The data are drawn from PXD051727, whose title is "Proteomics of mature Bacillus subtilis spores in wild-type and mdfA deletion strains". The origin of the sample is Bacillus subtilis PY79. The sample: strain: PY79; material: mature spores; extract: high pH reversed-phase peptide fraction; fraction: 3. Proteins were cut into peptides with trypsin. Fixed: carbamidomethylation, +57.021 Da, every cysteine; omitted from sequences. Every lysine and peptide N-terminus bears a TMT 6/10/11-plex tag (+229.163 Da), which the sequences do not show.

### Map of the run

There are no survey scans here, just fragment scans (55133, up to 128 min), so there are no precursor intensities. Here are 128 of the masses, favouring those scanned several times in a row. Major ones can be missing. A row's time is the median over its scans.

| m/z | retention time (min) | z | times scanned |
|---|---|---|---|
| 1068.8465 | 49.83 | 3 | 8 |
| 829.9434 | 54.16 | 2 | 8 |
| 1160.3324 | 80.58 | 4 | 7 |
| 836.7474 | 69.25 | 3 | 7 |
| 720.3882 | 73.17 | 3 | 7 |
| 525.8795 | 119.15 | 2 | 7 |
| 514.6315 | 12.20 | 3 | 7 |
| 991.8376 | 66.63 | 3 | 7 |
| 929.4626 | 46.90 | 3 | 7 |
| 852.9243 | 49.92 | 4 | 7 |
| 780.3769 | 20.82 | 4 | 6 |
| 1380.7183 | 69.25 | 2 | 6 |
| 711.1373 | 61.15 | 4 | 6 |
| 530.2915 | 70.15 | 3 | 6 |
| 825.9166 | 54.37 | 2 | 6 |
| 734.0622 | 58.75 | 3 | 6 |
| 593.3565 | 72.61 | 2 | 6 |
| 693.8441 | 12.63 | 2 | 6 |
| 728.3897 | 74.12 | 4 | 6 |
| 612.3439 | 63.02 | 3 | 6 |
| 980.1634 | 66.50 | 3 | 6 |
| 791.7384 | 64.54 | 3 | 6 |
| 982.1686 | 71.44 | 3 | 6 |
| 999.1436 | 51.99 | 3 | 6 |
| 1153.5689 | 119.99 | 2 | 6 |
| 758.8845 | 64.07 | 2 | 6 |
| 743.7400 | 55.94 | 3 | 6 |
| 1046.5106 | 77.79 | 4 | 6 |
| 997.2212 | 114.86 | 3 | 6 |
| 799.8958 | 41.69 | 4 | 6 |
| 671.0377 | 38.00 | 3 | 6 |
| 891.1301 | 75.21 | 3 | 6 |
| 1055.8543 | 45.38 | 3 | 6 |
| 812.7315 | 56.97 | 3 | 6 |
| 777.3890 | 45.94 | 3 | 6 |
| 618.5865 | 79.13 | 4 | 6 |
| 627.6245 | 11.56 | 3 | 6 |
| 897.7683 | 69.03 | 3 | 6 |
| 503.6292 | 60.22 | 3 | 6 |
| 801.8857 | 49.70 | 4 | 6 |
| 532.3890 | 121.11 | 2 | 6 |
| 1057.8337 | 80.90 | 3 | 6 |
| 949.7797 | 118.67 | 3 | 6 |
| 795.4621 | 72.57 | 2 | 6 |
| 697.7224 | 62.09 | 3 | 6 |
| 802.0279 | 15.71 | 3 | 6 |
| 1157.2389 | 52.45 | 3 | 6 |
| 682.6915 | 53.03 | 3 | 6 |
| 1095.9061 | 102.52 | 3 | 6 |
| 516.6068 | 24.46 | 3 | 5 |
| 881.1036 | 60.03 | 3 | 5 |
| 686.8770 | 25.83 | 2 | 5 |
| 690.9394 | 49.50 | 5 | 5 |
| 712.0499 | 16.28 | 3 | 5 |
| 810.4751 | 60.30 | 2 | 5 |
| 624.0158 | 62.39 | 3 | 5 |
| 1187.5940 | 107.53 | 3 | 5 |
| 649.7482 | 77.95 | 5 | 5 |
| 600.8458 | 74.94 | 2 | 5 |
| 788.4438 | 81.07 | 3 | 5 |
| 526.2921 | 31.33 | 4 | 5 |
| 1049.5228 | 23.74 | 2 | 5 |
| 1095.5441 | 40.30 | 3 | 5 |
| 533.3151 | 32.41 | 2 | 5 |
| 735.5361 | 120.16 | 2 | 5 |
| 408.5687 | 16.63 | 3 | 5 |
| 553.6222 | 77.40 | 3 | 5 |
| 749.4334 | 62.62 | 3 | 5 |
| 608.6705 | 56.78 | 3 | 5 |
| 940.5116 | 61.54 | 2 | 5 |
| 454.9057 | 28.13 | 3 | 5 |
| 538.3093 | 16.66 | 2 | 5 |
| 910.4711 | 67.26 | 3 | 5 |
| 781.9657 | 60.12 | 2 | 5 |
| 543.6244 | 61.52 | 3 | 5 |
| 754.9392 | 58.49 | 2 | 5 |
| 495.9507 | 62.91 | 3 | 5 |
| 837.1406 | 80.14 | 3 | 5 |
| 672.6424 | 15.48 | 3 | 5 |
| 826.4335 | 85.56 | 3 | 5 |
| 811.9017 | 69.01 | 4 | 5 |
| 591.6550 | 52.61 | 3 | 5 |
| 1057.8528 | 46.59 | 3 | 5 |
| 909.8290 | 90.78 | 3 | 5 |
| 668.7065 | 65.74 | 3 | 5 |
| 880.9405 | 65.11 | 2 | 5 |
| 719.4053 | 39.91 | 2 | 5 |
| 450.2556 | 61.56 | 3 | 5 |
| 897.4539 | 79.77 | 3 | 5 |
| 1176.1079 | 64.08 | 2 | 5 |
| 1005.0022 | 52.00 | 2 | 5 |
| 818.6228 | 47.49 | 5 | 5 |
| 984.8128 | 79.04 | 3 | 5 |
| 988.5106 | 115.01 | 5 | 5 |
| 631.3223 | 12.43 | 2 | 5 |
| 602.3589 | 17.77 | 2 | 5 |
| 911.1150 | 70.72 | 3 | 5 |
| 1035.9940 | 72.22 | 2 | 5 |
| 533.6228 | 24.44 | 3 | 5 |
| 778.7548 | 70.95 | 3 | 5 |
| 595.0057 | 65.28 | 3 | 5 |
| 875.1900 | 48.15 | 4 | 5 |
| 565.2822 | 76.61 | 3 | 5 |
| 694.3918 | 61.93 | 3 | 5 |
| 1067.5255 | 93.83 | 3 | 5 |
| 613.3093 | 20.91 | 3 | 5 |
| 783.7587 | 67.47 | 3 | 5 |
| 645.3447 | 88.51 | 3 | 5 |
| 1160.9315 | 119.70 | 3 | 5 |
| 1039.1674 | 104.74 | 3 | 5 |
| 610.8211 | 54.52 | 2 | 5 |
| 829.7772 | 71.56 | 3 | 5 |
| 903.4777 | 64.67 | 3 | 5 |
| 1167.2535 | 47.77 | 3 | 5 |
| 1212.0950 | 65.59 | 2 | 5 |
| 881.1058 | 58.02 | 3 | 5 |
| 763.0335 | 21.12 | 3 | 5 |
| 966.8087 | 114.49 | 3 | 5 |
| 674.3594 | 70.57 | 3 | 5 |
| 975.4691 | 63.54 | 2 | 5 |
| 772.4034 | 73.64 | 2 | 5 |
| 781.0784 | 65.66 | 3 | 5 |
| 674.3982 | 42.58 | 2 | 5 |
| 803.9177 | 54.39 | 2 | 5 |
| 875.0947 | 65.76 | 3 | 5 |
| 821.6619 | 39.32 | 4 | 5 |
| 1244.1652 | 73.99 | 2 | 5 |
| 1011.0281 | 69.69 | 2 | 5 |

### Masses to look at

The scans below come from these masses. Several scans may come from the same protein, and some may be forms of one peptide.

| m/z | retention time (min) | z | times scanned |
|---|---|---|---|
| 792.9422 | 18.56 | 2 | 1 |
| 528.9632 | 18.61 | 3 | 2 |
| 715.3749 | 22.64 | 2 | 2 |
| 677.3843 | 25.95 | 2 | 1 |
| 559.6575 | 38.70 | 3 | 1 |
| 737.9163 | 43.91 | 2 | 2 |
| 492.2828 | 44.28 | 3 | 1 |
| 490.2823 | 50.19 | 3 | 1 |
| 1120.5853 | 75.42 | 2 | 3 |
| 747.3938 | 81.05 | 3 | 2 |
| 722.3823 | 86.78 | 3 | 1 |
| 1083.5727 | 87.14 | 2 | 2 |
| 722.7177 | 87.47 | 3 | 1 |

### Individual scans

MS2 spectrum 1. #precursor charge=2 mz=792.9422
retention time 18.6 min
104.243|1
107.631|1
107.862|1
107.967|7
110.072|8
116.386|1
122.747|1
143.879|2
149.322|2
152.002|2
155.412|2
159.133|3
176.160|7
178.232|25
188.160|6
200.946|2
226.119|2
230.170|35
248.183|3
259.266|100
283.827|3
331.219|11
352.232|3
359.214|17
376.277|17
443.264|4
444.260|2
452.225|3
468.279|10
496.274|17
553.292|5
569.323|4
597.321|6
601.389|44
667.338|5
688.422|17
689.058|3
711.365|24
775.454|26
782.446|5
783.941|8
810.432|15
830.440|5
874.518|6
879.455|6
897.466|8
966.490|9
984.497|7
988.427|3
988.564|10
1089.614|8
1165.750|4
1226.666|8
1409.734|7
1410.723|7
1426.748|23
Identified fragments: 110.072 (immonium H), 226.119 (int(PQ)), 230.170 (tag ion), 331.219 (a1), 359.214 (b1), 376.277 (y1), 452.225 (int(HTNV)), 468.279 (a2), 496.274 (b2), 569.323 (a3), 597.321 (b3), 601.389 (y3), 688.422 (y4), 711.365 (b4), 775.454 (y5), 783.941 (p-H2O++), 810.432 (b5), 874.518 (y6), 879.455 (b6-H2O), 897.466 (b6), 966.490 (b7-H2O), 984.497 (b7), 988.564 (y7), 1089.614 (y8), 1226.666 (y9)
Peptide: EHTNVSSPQK [99%]
Source protein: Small ribosomal subunit protein uS12 (rpsL, P21472)

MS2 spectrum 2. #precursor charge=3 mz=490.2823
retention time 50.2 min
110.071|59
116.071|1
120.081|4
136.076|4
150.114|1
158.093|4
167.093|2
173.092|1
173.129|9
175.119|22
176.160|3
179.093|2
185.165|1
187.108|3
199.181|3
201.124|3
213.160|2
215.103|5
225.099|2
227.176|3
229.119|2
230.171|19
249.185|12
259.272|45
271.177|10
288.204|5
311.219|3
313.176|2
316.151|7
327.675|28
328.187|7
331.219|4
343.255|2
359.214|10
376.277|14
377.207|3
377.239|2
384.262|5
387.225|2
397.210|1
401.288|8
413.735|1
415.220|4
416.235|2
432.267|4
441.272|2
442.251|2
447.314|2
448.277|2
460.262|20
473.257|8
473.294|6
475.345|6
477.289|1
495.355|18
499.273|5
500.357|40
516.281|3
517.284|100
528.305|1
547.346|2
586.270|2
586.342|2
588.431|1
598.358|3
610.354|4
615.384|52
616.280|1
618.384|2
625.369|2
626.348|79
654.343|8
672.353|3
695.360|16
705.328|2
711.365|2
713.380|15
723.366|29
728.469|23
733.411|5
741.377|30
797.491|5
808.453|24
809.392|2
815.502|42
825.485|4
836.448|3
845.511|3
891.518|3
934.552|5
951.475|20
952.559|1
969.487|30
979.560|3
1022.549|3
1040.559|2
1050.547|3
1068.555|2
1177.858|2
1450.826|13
Identified fragments: 110.071 (immonium H), 158.093 (y1-NH3), 173.129 (int(SI-CO)), 175.119 (y1), 185.165 (int(VL-CO)), 187.108 (int(DV-CO)), 199.181 (int(LL-CO)), 201.124 (int(SI)), 213.160 (int(VL)), 215.103 (int(DV)), 225.099 (int(HS)), 227.176 (int(LL)), 229.119 (int(ID)), 230.171 (tag ion), 271.177 (y2-NH3), 288.204 (y2), 316.151 (int(SID)), 327.675 (b4++), 328.187 (int(IDV)), 331.219 (a1), 359.214 (b1), 384.262 (y3-NH3), 401.288 (y3), 415.220 (int(SIDV)), 432.267 (a2), 441.272 (int(IDVL)), 442.251 (b2-H2O), 460.262 (b2), 499.273 (b3-H2O), 500.357 (y4), 517.284 (b3), 598.358 (y5-NH3), 615.384 (y5), 626.348 (a4), 654.343 (b4), 713.380 (a5), 723.366 (b5-H2O), 728.469 (y6), 741.377 (b5), 797.491 (y7-H2O), 815.502 (y7), 836.448 (b6-H2O), 934.552 (y8-H2O), 951.475 (b7-H2O), 952.559 (y8), 969.487 (b7), 1040.559 (a8), 1050.547 (b8-H2O), 1068.555 (b8)
Peptide: ETGHSIDVLLR [99%]
Source protein: Diaminopimelate decarboxylase (lysA, P23630)

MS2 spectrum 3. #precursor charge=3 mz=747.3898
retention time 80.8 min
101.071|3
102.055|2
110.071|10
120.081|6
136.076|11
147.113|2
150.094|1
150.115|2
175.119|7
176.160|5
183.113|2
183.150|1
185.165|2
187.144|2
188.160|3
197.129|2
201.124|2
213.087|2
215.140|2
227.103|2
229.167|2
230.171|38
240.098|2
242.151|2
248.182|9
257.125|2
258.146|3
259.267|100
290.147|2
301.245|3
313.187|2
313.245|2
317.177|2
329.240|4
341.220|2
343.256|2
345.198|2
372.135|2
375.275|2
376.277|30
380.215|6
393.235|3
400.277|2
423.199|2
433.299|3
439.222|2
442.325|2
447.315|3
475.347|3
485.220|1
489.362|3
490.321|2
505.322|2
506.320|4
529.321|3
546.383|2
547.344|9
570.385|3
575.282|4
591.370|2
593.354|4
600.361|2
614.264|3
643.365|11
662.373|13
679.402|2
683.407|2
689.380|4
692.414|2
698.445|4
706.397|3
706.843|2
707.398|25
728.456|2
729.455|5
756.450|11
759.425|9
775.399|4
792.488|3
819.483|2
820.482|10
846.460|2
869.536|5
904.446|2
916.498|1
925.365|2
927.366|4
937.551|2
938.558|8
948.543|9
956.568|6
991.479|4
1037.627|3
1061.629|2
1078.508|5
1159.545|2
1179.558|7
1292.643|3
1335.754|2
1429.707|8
Identified fragments: 101.071 (immonium Q), 102.055 (immonium E), 136.076 (immonium Y), 175.119 (y1), 230.171 (tag ion), 258.146 (int(SLG)), 290.147 (y2), 393.235 (b1), 506.320 (b2), 575.282 (y5), 593.354 (b3), 679.402 (a4), 707.398 (b4), 775.399 (y7), 792.488 (a5), 820.482 (b5), 904.446 (y8), 948.543 (b6), 991.479 (y9), 1061.629 (b7), 1078.508 (y10), 1179.558 (y11), 1292.643 (y12)
Peptide: YISNIQITSSESLGVEDR [99%]
Source protein: Glucose-6-phosphate 1-dehydrogenase (zwf, P54547)

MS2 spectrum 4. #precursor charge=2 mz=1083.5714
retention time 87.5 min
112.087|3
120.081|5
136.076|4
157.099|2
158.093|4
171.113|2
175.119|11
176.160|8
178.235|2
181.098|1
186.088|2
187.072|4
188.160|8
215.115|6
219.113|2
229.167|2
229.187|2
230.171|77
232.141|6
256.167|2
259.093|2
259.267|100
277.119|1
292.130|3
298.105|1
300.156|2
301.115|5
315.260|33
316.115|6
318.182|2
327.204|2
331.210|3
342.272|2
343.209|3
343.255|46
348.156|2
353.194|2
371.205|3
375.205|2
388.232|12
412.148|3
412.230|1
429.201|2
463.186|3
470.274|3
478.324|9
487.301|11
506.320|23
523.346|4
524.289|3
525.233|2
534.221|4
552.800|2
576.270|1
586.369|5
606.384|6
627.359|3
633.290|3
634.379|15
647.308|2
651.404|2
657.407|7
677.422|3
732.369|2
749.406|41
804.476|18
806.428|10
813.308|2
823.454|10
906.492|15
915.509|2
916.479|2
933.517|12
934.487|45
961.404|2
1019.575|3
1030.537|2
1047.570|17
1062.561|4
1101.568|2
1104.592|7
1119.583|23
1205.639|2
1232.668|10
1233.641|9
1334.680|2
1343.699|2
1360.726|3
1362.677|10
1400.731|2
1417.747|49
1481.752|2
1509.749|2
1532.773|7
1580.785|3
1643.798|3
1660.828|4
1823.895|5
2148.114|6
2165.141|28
Identified fragments: 112.087 (immonium R-NH3), 120.081 (immonium F), 136.076 (immonium Y), 157.099 (int(VG)), 158.093 (y1-NH3), 171.113 (int(IG)), 175.119 (y1), 186.088 (int(GQ)), 187.072 (int(GE)), 215.115 (y2-NH3), 219.113 (int(FA)), 230.171 (tag ion), 232.141 (y2), 256.167 (int(VVG)), 259.093 (int(EE)), 277.119 (int(EF)), 292.130 (int(YQ)), 298.105 (int(GEE-H2O)), 300.156 (int(IGE)), 301.115 (int(QN[+0.9840]G)), 315.260 (a1), 316.115 (int(GEE)), 318.182 (int(FAV)), 327.204 (int(AVVG)), 331.210 (y3), 343.255 (b1), 348.156 (int(EFA)), 371.205 (y4-NH3), 388.232 (y4), 429.201 (int(IGEE)), 463.186 (int(GEEF)), 470.274 (y5-NH3), 478.324 (a2), 487.301 (y5), 506.320 (b2), 586.369 (y6), 606.384 (a3), 634.379 (b3), 657.407 (y7), 749.406 (b4), 804.476 (y8), 806.428 (b5), 906.492 (a6), 915.509 (y9-H2O), 916.479 (b6-H2O), 933.517 (y9), 934.487 (b6), 1019.575 (a7), 1030.537 (b7-NH3), 1047.570 (b7), 1062.561 (y10), 1101.568 (y11-H2O), 1104.592 (b8), 1119.583 (y11), 1205.639 (a9), 1232.668 (y12), 1233.641 (b9), 1334.680 (a10), 1343.699 (y13-NH3), 1360.726 (y13), 1362.677 (b10), 1400.731 (y14-NH3), 1417.747 (y14), 1481.752 (a11), 1509.749 (b11), 1532.773 (y15), 1580.785 (b12), 1643.798 (y16-NH3), 1660.828 (y16), 1823.895 (y17)
Peptide: LYQN[+0.9840]GQIGEEFAVVGVGR [99%]
Source protein: Glucose-6-phosphate 1-dehydrogenase (zwf, P54547)

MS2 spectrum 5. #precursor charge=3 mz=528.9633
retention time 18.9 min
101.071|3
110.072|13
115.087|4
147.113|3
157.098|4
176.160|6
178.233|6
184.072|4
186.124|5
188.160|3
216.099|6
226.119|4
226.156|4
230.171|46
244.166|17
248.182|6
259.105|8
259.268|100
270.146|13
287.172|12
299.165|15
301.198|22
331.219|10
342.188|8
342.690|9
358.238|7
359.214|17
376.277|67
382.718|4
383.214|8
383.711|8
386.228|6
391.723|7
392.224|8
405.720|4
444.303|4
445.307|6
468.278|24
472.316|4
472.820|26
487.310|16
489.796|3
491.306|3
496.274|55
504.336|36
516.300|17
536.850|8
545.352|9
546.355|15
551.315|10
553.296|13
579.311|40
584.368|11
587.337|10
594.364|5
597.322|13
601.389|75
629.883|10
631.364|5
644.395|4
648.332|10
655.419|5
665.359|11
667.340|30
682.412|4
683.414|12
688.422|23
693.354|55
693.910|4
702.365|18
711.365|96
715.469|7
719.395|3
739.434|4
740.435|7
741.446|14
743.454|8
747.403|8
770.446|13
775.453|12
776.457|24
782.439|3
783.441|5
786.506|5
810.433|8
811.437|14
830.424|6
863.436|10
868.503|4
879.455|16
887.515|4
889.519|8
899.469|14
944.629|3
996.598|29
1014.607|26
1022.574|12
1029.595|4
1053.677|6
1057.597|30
Same neutral mass as scan 1, in a different charge state and at about the same time. Recurring here: that scan's b2, b3, b4, b5, y1, y3, y4 and y5.
Identified fragments: 101.071 (immonium Q), 110.072 (immonium H), 216.099 (int(TN)), 226.119 (int(PQ)), 230.171 (tag ion), 299.165 (b3++), 301.198 (y3++), 331.219 (a1), 359.214 (b1), 376.277 (y1), 405.720 (b5++), 468.278 (a2), 487.310 (y2-NH3), 496.274 (b2), 504.336 (y2), 579.311 (b3-H2O), 584.368 (y3-NH3), 597.322 (b3), 601.389 (y3), 688.422 (y4), 693.354 (b4-H2O), 711.365 (b4), 775.453 (y5), 782.439 (a5), 810.433 (b5), 879.455 (b6-H2O)
Peptide: EHTNVSSPQK [99%]
Source protein: Small ribosomal subunit protein uS12 (rpsL, P21472)

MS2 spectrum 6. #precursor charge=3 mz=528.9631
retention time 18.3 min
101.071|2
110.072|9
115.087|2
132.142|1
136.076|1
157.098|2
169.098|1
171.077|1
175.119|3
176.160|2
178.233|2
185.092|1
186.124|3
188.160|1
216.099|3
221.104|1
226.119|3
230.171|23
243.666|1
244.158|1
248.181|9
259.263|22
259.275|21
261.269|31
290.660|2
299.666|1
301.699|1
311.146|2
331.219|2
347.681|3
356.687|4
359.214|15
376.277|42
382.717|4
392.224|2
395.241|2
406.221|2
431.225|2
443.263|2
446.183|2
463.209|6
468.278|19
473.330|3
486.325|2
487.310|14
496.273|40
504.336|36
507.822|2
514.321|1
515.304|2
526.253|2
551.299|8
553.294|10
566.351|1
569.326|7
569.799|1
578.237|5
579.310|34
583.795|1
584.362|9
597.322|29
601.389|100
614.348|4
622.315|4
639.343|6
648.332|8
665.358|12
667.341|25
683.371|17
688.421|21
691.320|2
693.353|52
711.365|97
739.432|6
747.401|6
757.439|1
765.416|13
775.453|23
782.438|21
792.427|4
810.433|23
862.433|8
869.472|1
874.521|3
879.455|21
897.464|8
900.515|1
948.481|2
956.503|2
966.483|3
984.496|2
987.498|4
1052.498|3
The same precursor as scan 5. Shared peaks include that scan's b3, b4, b5, y1, y2, y3, y4 and y5.
Identified fragments: 101.071 (immonium Q), 110.072 (immonium H), 157.098 (int(SP-CO)), 185.092 (int(SP)), 216.099 (int(TN)), 226.119 (int(PQ)), 230.171 (tag ion), 244.158 (y2-NH3++), 331.219 (a1), 359.214 (b1), 376.277 (y1), 468.278 (a2), 486.325 (y2-H2O), 487.310 (y2-NH3), 496.273 (b2), 504.336 (y2), 569.326 (a3), 579.310 (b3-H2O), 584.362 (y3-NH3), 597.322 (b3), 601.389 (y3), 683.371 (a4), 688.421 (y4), 693.353 (b4-H2O), 711.365 (b4), 757.439 (y5-H2O), 775.453 (y5), 782.438 (a5), 792.427 (b5-H2O), 810.433 (b5), 869.472 (a6), 874.521 (y6), 879.455 (b6-H2O), 897.464 (b6), 956.503 (a7), 966.483 (b7-H2O), 984.496 (b7)
Peptide: EHTNVSSPQK [99%]
Source protein: Small ribosomal subunit protein uS12 (rpsL, P21472)

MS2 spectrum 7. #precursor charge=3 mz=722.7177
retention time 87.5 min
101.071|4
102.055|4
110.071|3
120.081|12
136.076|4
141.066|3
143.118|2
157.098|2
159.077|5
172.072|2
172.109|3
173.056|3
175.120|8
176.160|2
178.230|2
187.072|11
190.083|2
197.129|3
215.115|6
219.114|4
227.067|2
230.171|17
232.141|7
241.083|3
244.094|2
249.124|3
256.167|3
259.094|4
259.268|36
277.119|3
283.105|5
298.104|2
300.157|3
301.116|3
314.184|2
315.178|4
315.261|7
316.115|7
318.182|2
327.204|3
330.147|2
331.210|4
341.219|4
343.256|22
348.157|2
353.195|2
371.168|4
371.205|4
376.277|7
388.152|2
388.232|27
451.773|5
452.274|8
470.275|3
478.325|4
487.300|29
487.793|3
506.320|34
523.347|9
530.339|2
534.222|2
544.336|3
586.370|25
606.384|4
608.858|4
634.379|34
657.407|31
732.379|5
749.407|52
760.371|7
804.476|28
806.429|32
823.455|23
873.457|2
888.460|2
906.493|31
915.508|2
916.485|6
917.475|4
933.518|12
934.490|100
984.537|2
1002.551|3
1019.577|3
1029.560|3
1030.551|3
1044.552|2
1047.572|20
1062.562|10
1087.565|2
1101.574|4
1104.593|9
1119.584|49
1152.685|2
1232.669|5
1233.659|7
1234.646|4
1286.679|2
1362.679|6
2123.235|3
Same neutral mass as scan 4, in a different charge state and at about the same time. The peaks in common include scan 4's y5, y6, y7, y8, y9, y10, y11 and y12.
Identified fragments: 101.071 (immonium Q), 102.055 (immonium E), 120.081 (immonium F), 136.076 (immonium Y), 157.098 (int(VG)), 159.077 (int(GE-CO)), 173.056 (int(N[+0.9840]G)), 175.120 (y1), 187.072 (int(GE)), 215.115 (y2-NH3), 219.114 (int(FA)), 230.171 (tag ion), 232.141 (y2), 241.083 (int(EE-H2O)), 244.094 (int(QN[+0.9840])), 249.124 (int(EF-CO)), 256.167 (int(VVG)), 259.094 (int(EE)), 277.119 (int(EF)), 298.104 (int(GEE-H2O)), 300.157 (int(IGE)), 301.116 (int(QN[+0.9840]G)), 314.184 (y3-NH3), 315.261 (a1), 316.115 (int(GEE)), 318.182 (int(FAV)), 327.204 (int(AVVG)), 330.147 (int(EFA-H2O)), 331.210 (y3), 343.256 (b1), 348.157 (int(EFA)), 371.205 (y4-NH3), 388.232 (y4), 470.275 (y5-NH3), 478.325 (a2), 487.300 (y5), 506.320 (b2), 586.370 (y6), 606.384 (a3), 634.379 (b3), 657.407 (y7), 732.379 (b4-NH3), 749.407 (b4), 804.476 (y8), 806.429 (b5), 906.493 (a6), 915.508 (y9-H2O), 916.485 (b6-H2O), 933.518 (y9), 934.490 (b6), 1019.577 (a7), 1029.560 (b7-H2O), 1030.551 (b7-NH3), 1044.552 (y10-H2O), 1047.572 (b7), 1062.562 (y10), 1087.565 (b8-NH3), 1101.574 (y11-H2O), 1104.593 (b8), 1119.584 (y11), 1232.669 (y12), 1362.679 (b10)
Peptide: LYQN[+0.9840]GQIGEEFAVVGVGR [99%]
Source protein: Glucose-6-phosphate 1-dehydrogenase (zwf, P54547)

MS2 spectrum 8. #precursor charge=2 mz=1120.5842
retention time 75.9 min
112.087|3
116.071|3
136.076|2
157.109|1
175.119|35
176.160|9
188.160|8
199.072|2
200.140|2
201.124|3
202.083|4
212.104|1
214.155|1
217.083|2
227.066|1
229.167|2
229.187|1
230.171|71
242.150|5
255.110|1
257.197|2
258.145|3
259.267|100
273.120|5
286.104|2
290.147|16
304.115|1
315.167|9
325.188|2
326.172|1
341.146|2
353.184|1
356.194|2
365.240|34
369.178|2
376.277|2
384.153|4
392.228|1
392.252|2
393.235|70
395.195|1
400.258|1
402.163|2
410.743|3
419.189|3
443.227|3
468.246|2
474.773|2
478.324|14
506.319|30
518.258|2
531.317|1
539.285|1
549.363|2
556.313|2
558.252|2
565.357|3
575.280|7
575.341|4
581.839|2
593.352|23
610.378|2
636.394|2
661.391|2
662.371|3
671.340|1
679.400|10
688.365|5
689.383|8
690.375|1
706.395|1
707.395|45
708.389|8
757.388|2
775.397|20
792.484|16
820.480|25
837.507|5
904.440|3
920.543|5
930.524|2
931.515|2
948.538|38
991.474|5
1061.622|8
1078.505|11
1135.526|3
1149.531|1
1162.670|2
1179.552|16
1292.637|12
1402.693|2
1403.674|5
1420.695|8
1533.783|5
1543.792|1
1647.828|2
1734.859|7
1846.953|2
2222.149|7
Same neutral mass as scan 3, at another charge, but 5 min earlier. The peaks in common include that scan's y2, y5, y7, y8, y9, y10, y11 and y12.
Identified fragments: 112.087 (immonium R-NH3), 136.076 (immonium Y), 157.109 (y1-H2O), 175.119 (y1), 199.072 (int(SE-H2O)), 201.124 (int(IS)), 202.083 (int(SN)), 214.155 (int(IQ-CO)), 217.083 (int(SE)), 230.171 (tag ion), 242.150 (int(IQ)), 258.145 (int(SLG)), 273.120 (y2-NH3), 286.104 (int(SSE-H2O)), 290.147 (y2), 304.115 (int(SSE)), 315.167 (int(ISN)), 356.194 (int(NIQ)), 365.240 (a1), 393.235 (b1), 402.163 (y3-NH3), 419.189 (y3), 443.227 (int(SNIQ)), 478.324 (a2), 506.319 (b2), 518.258 (y4), 558.252 (y5-NH3), 565.357 (a3), 575.280 (y5), 575.341 (b3-H2O), 593.352 (b3), 671.340 (y6-NH3), 679.400 (a4), 688.365 (y6), 689.383 (b4-H2O), 707.395 (b4), 757.388 (y7-H2O), 775.397 (y7), 792.484 (a5), 820.480 (b5), 904.440 (y8), 920.543 (a6), 930.524 (b6-H2O), 931.515 (b6-NH3), 948.538 (b6), 991.474 (y9), 1061.622 (b7), 1078.505 (y10), 1162.670 (b8), 1179.552 (y11), 1292.637 (y12), 1402.693 (y13-H2O), 1403.674 (y13-NH3), 1420.695 (y13), 1533.783 (y14), 1647.828 (y15), 1734.859 (y16)
Peptide: YISNIQITSSESLGVEDR [99%]
Source protein: Glucose-6-phosphate 1-dehydrogenase (zwf, P54547)

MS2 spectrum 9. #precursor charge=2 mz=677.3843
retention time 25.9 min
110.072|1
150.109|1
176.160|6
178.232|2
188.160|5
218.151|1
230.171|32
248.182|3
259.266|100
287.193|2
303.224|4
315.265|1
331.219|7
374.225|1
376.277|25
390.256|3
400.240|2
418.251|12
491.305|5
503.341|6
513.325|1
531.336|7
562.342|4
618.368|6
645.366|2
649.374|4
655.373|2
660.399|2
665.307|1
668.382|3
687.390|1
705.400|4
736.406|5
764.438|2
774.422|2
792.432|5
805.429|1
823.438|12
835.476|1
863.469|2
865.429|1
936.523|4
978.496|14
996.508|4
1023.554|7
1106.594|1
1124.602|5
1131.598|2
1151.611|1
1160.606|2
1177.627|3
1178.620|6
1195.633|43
Identified fragments: 230.171 (tag ion), 303.224 (a1), 331.219 (b1), 376.277 (y1), 390.256 (a2), 400.240 (b2-H2O), 418.251 (b2), 491.305 (y2), 503.341 (a3), 513.325 (b3-H2O), 531.336 (b3), 562.342 (y3), 618.368 (b4), 649.374 (y4), 668.382 (p-H2O++), 687.390 (b5-H2O), 705.400 (b5), 736.406 (y5), 764.438 (a6), 774.422 (b6-H2O), 792.432 (b6), 805.429 (y6-H2O), 823.438 (y6), 835.476 (a7), 863.469 (b7), 936.523 (y7), 978.496 (b8), 1023.554 (y8)
Peptide: TSISSSADK [99%]
Source protein: Glucose-6-phosphate 1-dehydrogenase (zwf, P54547)

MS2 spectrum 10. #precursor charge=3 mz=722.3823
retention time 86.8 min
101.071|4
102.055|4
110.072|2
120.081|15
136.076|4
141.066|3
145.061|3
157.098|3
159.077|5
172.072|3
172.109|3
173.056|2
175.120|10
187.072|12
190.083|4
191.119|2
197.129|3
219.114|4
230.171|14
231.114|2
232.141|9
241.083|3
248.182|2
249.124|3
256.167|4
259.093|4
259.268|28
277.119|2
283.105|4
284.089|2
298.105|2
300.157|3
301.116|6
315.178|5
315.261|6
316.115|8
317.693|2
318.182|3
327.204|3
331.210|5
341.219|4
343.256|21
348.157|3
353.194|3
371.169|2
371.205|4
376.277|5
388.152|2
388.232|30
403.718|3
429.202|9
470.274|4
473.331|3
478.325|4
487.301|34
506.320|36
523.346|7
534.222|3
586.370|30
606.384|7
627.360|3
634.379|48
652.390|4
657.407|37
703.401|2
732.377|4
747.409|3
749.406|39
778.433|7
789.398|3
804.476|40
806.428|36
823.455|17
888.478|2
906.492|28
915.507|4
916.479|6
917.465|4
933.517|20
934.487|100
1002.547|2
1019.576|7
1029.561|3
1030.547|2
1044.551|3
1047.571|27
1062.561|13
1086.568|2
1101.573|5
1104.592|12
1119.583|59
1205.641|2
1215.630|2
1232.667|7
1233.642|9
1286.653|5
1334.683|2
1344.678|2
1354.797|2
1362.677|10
Compared with scan 4, the neutral mass is about 1.00 Da lighter. The peaks in common include scan 4's y3, y4, y5, y6, y7, y8, y10 and y11.
Identified fragments: 101.071 (immonium Q), 102.055 (immonium E), 120.081 (immonium F), 136.076 (immonium Y), 157.098 (int(VG)), 159.077 (int(GE-CO)), 172.072 (int(NG)), 175.120 (y1), 187.072 (int(GE)), 191.119 (int(FA-CO)), 219.114 (int(FA)), 230.171 (tag ion), 232.141 (y2), 241.083 (int(EE-H2O)), 249.124 (int(EF-CO)), 256.167 (int(VVG)), 259.093 (int(EE)), 277.119 (int(EF)), 298.105 (int(GEE-H2O)), 300.157 (int(IGE)), 315.261 (a1), 316.115 (int(GEE)), 318.182 (int(FAV)), 327.204 (int(AVVG)), 331.210 (y3), 343.256 (b1), 348.157 (int(EFA)), 371.205 (y4-NH3), 388.232 (y4), 429.202 (int(IGEE)), 470.274 (y5-NH3), 478.325 (a2), 487.301 (y5), 506.320 (b2), 586.370 (y6), 606.384 (a3), 634.379 (b3), 657.407 (y7), 804.476 (y8), 915.507 (y9-H2O), 916.479 (b6-NH3), 1029.561 (b7-NH3), 1044.551 (y10-H2O), 1062.561 (y10), 1101.573 (y11-H2O), 1119.583 (y11), 1215.630 (b9-NH3), 1344.678 (b10-NH3)
Peptide: LYQNGQIGEEFAVVGVGR [90%]
Source protein: Glucose-6-phosphate 1-dehydrogenase (zwf, P54547)

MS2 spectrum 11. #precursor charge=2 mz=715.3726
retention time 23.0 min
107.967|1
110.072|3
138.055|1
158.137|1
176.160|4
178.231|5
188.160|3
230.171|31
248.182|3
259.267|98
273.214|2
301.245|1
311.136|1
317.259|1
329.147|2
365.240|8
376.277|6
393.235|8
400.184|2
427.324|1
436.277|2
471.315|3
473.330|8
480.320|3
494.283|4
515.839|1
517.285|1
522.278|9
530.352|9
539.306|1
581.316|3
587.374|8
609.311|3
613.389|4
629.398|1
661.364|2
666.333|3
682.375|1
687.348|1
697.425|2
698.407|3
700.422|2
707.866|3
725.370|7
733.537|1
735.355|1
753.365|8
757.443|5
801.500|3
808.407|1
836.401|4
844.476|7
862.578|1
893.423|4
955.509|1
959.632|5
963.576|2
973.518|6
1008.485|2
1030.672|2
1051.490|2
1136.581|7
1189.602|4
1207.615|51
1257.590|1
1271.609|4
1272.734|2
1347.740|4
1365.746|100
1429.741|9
Identified fragments: 230.171 (tag ion), 365.240 (a1), 376.277 (y1), 393.235 (b1), 473.330 (y2), 494.283 (a2), 522.278 (b2), 530.352 (y3), 581.316 (a3), 609.311 (b3), 613.389 (y4-CH4SO), 666.333 (b4), 700.422 (y5-CH4SO), 725.370 (a5), 735.355 (b5-H2O), 753.365 (b5), 757.443 (y6-CH4SO), 836.401 (b6-CH4SO), 844.476 (y7-CH4SO), 893.423 (b7-CH4SO), 973.518 (y8-CH4SO), 1429.741 (p)
Peptide: YESGSM[+15.9949]GPK [90%]
Source protein: Glucose-6-phosphate 1-dehydrogenase (zwf, P54547)

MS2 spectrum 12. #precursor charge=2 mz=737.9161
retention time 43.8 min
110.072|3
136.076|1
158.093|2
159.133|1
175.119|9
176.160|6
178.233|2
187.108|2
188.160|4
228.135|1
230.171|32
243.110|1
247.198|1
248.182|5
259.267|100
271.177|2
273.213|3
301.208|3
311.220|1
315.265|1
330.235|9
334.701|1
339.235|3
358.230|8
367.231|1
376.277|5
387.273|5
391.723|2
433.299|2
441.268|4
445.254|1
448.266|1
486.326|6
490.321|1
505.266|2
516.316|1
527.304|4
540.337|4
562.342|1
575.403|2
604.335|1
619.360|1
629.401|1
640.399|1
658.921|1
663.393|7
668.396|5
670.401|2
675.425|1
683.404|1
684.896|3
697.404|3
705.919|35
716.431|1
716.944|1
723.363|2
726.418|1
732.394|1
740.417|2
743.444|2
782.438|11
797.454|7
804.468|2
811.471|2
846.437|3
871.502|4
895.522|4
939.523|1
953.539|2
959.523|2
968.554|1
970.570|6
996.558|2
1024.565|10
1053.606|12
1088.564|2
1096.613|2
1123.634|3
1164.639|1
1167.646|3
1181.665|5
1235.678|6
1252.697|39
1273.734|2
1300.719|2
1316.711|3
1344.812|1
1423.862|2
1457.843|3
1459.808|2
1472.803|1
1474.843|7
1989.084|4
Identified fragments: 158.093 (y1-NH3), 175.119 (y1), 230.171 (tag ion), 271.177 (y2-NH3), 330.235 (a1), 358.230 (b1), 387.273 (y3), 441.268 (b2-CH4SO), 505.266 (b2), 516.316 (y4), 540.337 (b3-CH4SO), 604.335 (b3), 629.401 (y5), 668.396 (b4-CH4SO), 705.919 (p-CH4SO++), 726.418 (y6-NH3), 732.394 (b4), 743.444 (y6), 782.438 (b5-CH4SO), 846.437 (b5), 871.502 (y7), 895.522 (b6-CH4SO), 953.539 (y8-NH3), 959.523 (b6), 970.570 (y8), 1024.565 (b7-CH4SO), 1053.606 (y9-CH4SO), 1088.564 (b7), 1123.634 (b8-CH4SO), 1300.719 (b9)
Peptide: QM[+15.9949]VQNIEVIR [90%]
Source protein: Glucose-6-phosphate 1-dehydrogenase (zwf, P54547)

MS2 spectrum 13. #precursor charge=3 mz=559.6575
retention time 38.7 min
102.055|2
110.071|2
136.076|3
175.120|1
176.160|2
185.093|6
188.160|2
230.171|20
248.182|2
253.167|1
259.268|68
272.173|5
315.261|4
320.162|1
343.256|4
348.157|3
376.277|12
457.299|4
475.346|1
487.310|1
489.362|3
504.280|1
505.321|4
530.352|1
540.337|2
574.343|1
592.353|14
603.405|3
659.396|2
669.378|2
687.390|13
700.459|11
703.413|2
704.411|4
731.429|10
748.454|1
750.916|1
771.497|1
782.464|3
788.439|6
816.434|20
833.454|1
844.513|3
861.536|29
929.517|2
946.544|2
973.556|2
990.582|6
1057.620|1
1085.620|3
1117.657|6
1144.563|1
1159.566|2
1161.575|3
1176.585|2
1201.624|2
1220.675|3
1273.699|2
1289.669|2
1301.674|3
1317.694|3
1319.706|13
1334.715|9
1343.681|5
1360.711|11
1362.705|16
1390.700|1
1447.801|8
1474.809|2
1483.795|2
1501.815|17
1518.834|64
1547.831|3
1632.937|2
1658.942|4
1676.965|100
Identified fragments: 102.055 (immonium E), 230.171 (tag ion), 253.167 (y2++), 315.261 (a1), 343.256 (b1), 376.277 (y1), 457.299 (b2), 487.310 (y2-H2O), 505.321 (y2), 530.352 (a3), 540.337 (b3-H2O), 574.343 (y3-H2O), 592.353 (y3), 659.396 (a4), 669.378 (b4-H2O), 687.390 (b4), 731.429 (y4-NH3), 748.454 (y4), 788.439 (a5), 816.434 (b5), 844.513 (y5-NH3), 861.536 (y5), 929.517 (b6), 973.556 (y6-NH3), 990.582 (y6), 1057.620 (a7), 1085.620 (b7), 1220.675 (y8), 1317.694 (y9-NH3), 1334.715 (y9), 1676.965 (p)
Peptide: LNTEEIRSEK [99%]
Source protein: Glucose-6-phosphate 1-dehydrogenase (zwf, P54547)

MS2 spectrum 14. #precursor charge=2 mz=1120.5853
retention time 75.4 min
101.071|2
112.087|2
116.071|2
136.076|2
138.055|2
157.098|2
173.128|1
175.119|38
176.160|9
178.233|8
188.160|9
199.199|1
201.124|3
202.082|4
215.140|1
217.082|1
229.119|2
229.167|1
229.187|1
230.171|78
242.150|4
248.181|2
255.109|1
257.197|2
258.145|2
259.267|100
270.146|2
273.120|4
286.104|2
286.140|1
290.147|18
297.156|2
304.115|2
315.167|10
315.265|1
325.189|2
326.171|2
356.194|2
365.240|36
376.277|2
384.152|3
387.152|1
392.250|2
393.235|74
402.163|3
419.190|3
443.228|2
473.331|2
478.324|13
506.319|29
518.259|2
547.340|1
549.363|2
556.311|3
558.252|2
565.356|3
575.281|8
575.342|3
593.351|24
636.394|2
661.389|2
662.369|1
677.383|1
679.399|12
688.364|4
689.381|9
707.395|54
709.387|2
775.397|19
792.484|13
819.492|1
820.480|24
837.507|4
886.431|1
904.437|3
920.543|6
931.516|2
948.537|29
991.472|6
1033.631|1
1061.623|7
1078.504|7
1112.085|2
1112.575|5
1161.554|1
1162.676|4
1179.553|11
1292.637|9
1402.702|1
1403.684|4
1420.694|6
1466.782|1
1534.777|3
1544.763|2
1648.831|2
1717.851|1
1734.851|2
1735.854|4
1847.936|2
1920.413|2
Same precursor as scan 8. Recurring here: that scan's y7, y8, y9, y10, y11, y12, y13 and y16.
Identified fragments: 101.071 (immonium Q), 112.087 (immonium R-NH3), 136.076 (immonium Y), 157.098 (int(GV)), 173.128 (int(IS-CO)), 175.119 (y1), 201.124 (int(IS)), 202.082 (int(SN)), 215.140 (int(IT)), 217.082 (int(SE)), 229.119 (int(VE)), 230.171 (tag ion), 242.150 (int(IQ)), 258.145 (int(SLG)), 273.120 (y2-NH3), 286.104 (int(SSE-H2O)), 286.140 (int(GVE)), 290.147 (y2), 297.156 (int(ISN-H2O)), 304.115 (int(SSE)), 315.167 (int(ISN)), 356.194 (int(NIQ)), 365.240 (a1), 393.235 (b1), 402.163 (y3-NH3), 419.190 (y3), 443.228 (int(SNIQ)), 478.324 (a2), 506.319 (b2), 518.259 (y4), 558.252 (y5-NH3), 565.356 (a3), 575.281 (y5), 575.342 (b3-H2O), 593.351 (b3), 679.399 (a4), 688.364 (y6), 689.381 (b4-H2O), 707.395 (b4), 775.397 (y7), 792.484 (a5), 820.480 (b5), 886.431 (y8-H2O), 904.437 (y8), 920.543 (a6), 931.516 (b6-NH3), 948.537 (b6), 991.472 (y9), 1033.631 (a7), 1061.623 (b7), 1078.504 (y10), 1162.676 (b8), 1179.553 (y11), 1292.637 (y12), 1420.694 (y13), 1734.851 (y16), 1735.854 (y16 iso1), 1847.936 (y17)
Peptide: YISNIQITSSESLGVEDR [99%]
Source protein: Glucose-6-phosphate 1-dehydrogenase (zwf, P54547)

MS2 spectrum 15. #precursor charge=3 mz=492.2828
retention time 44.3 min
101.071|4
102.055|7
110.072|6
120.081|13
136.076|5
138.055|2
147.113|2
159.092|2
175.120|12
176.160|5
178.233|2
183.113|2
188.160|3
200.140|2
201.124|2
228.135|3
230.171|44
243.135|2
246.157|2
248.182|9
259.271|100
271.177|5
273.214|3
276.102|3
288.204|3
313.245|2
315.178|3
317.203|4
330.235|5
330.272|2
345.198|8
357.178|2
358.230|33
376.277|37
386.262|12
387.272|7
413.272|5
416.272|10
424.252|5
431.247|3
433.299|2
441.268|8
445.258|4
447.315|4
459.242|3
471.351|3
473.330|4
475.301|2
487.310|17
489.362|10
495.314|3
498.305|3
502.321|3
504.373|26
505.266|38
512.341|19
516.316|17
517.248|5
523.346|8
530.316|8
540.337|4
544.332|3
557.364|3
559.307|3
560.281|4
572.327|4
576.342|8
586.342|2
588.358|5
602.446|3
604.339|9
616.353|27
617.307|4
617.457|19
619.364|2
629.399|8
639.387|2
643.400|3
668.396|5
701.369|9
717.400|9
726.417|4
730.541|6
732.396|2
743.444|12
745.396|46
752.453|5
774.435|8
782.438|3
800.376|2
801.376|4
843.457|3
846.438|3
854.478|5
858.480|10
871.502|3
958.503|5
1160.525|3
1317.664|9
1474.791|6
Same neutral mass as scan 12, in a different charge state and at about the same time. Recurring here: scan 12's b4, b5, y1, y3, y4, y5, y6 and y7.
Identified fragments: 101.071 (immonium Q), 102.055 (immonium E), 175.120 (y1), 230.171 (tag ion), 271.177 (y2-NH3), 288.204 (y2), 330.235 (a1), 357.178 (int(NIE)), 358.230 (b1), 387.272 (y3), 441.268 (b2-CH4SO), 498.305 (y4-H2O), 505.266 (b2), 516.316 (y4), 540.337 (b3-CH4SO), 559.307 (y9++), 576.342 (a3), 604.339 (b3), 629.399 (y5), 668.396 (b4-CH4SO), 726.417 (y6-NH3), 732.396 (b4), 743.444 (y6), 782.438 (b5-CH4SO), 846.438 (b5), 854.478 (y7-NH3), 871.502 (y7)
Peptide: QM[+15.9949]VQNIEVIR [90%]
Source protein: Glucose-6-phosphate 1-dehydrogenase (zwf, P54547)

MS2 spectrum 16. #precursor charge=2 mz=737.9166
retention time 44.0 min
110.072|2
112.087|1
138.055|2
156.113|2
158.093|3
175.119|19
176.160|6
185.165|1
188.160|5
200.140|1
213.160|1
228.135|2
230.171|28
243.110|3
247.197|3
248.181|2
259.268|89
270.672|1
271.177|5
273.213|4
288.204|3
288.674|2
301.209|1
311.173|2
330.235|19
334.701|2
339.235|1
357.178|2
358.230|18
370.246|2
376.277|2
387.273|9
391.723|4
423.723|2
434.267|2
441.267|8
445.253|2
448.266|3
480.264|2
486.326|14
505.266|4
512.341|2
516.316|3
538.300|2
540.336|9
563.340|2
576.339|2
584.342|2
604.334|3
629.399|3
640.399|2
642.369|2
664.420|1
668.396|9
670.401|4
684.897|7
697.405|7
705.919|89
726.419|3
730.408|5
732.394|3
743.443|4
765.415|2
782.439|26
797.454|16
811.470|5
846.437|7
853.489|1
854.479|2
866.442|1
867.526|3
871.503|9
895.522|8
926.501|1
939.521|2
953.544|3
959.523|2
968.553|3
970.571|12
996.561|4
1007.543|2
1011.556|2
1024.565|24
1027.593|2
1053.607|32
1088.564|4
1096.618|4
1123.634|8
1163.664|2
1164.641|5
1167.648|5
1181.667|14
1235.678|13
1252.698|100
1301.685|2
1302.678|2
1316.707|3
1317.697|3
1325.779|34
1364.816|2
Same precursor as scan 12 and at about the same time. Shared peaks include that scan's b7, y1, y3, y4, y5, y6, y7 and y8.
Identified fragments: 112.087 (immonium R-NH3), 158.093 (y1-NH3), 175.119 (y1), 230.171 (tag ion), 271.177 (y2-NH3), 288.204 (y2), 330.235 (a1), 358.230 (b1), 370.246 (y3-NH3), 387.273 (y3), 441.267 (b2-CH4SO), 505.266 (b2), 516.316 (y4), 540.336 (b3-CH4SO), 576.339 (a3), 604.334 (b3), 629.399 (y5), 668.396 (b4-CH4SO), 705.919 (p-CH4SO++), 726.419 (y6-NH3), 732.394 (b4), 743.443 (y6), 782.439 (b5-CH4SO), 846.437 (b5), 853.489 (y7-H2O), 854.479 (y7-NH3), 871.503 (y7), 895.522 (b6-CH4SO), 953.544 (y8-NH3), 959.523 (b6), 970.571 (y8), 1024.565 (b7-CH4SO), 1053.607 (y9-CH4SO), 1088.564 (b7), 1123.634 (b8-CH4SO)
Peptide: QM[+15.9949]VQNIEVIR [99%]
Source protein: Glucose-6-phosphate 1-dehydrogenase (zwf, P54547)

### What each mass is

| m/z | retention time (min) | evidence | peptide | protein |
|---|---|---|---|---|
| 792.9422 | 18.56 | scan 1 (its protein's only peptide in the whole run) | EHTNVSSPQK | rpsL (rests on one peptide) |
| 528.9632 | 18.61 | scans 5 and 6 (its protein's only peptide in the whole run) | EHTNVSSPQK | rpsL (rests on one peptide) |
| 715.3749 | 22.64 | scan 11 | YESGSM[+15.9949]GPK | zwf |
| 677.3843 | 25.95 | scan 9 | TSISSSADK | zwf |
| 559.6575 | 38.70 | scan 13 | LNTEEIRSEK | zwf |
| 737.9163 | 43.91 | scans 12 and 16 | QM[+15.9949]VQNIEVIR | zwf |
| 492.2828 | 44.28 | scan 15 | QM[+15.9949]VQNIEVIR | zwf |
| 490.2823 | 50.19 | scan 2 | ETGHSIDVLLR | lysA |
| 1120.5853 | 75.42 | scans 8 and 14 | YISNIQITSSESLGVEDR | zwf |
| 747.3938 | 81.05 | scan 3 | YISNIQITSSESLGVEDR | zwf |
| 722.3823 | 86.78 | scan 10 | LYQNGQIGEEFAVVGVGR | zwf |
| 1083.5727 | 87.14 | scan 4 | LYQN[+0.9840]GQIGEEFAVVGVGR | zwf |
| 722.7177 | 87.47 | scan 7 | LYQN[+0.9840]GQIGEEFAVVGVGR | zwf |

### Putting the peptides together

- Scans 3, 4, 7, 8, 9, 10, 11, 12, 13, 14, 15 and 16: 6 peptides of Glucose-6-phosphate 1-dehydrogenase (zwf, P54547). These scans cover residues 32-49, 63-71, 184-193, 207-224, 257-266 and 465-473 of its 489 residues.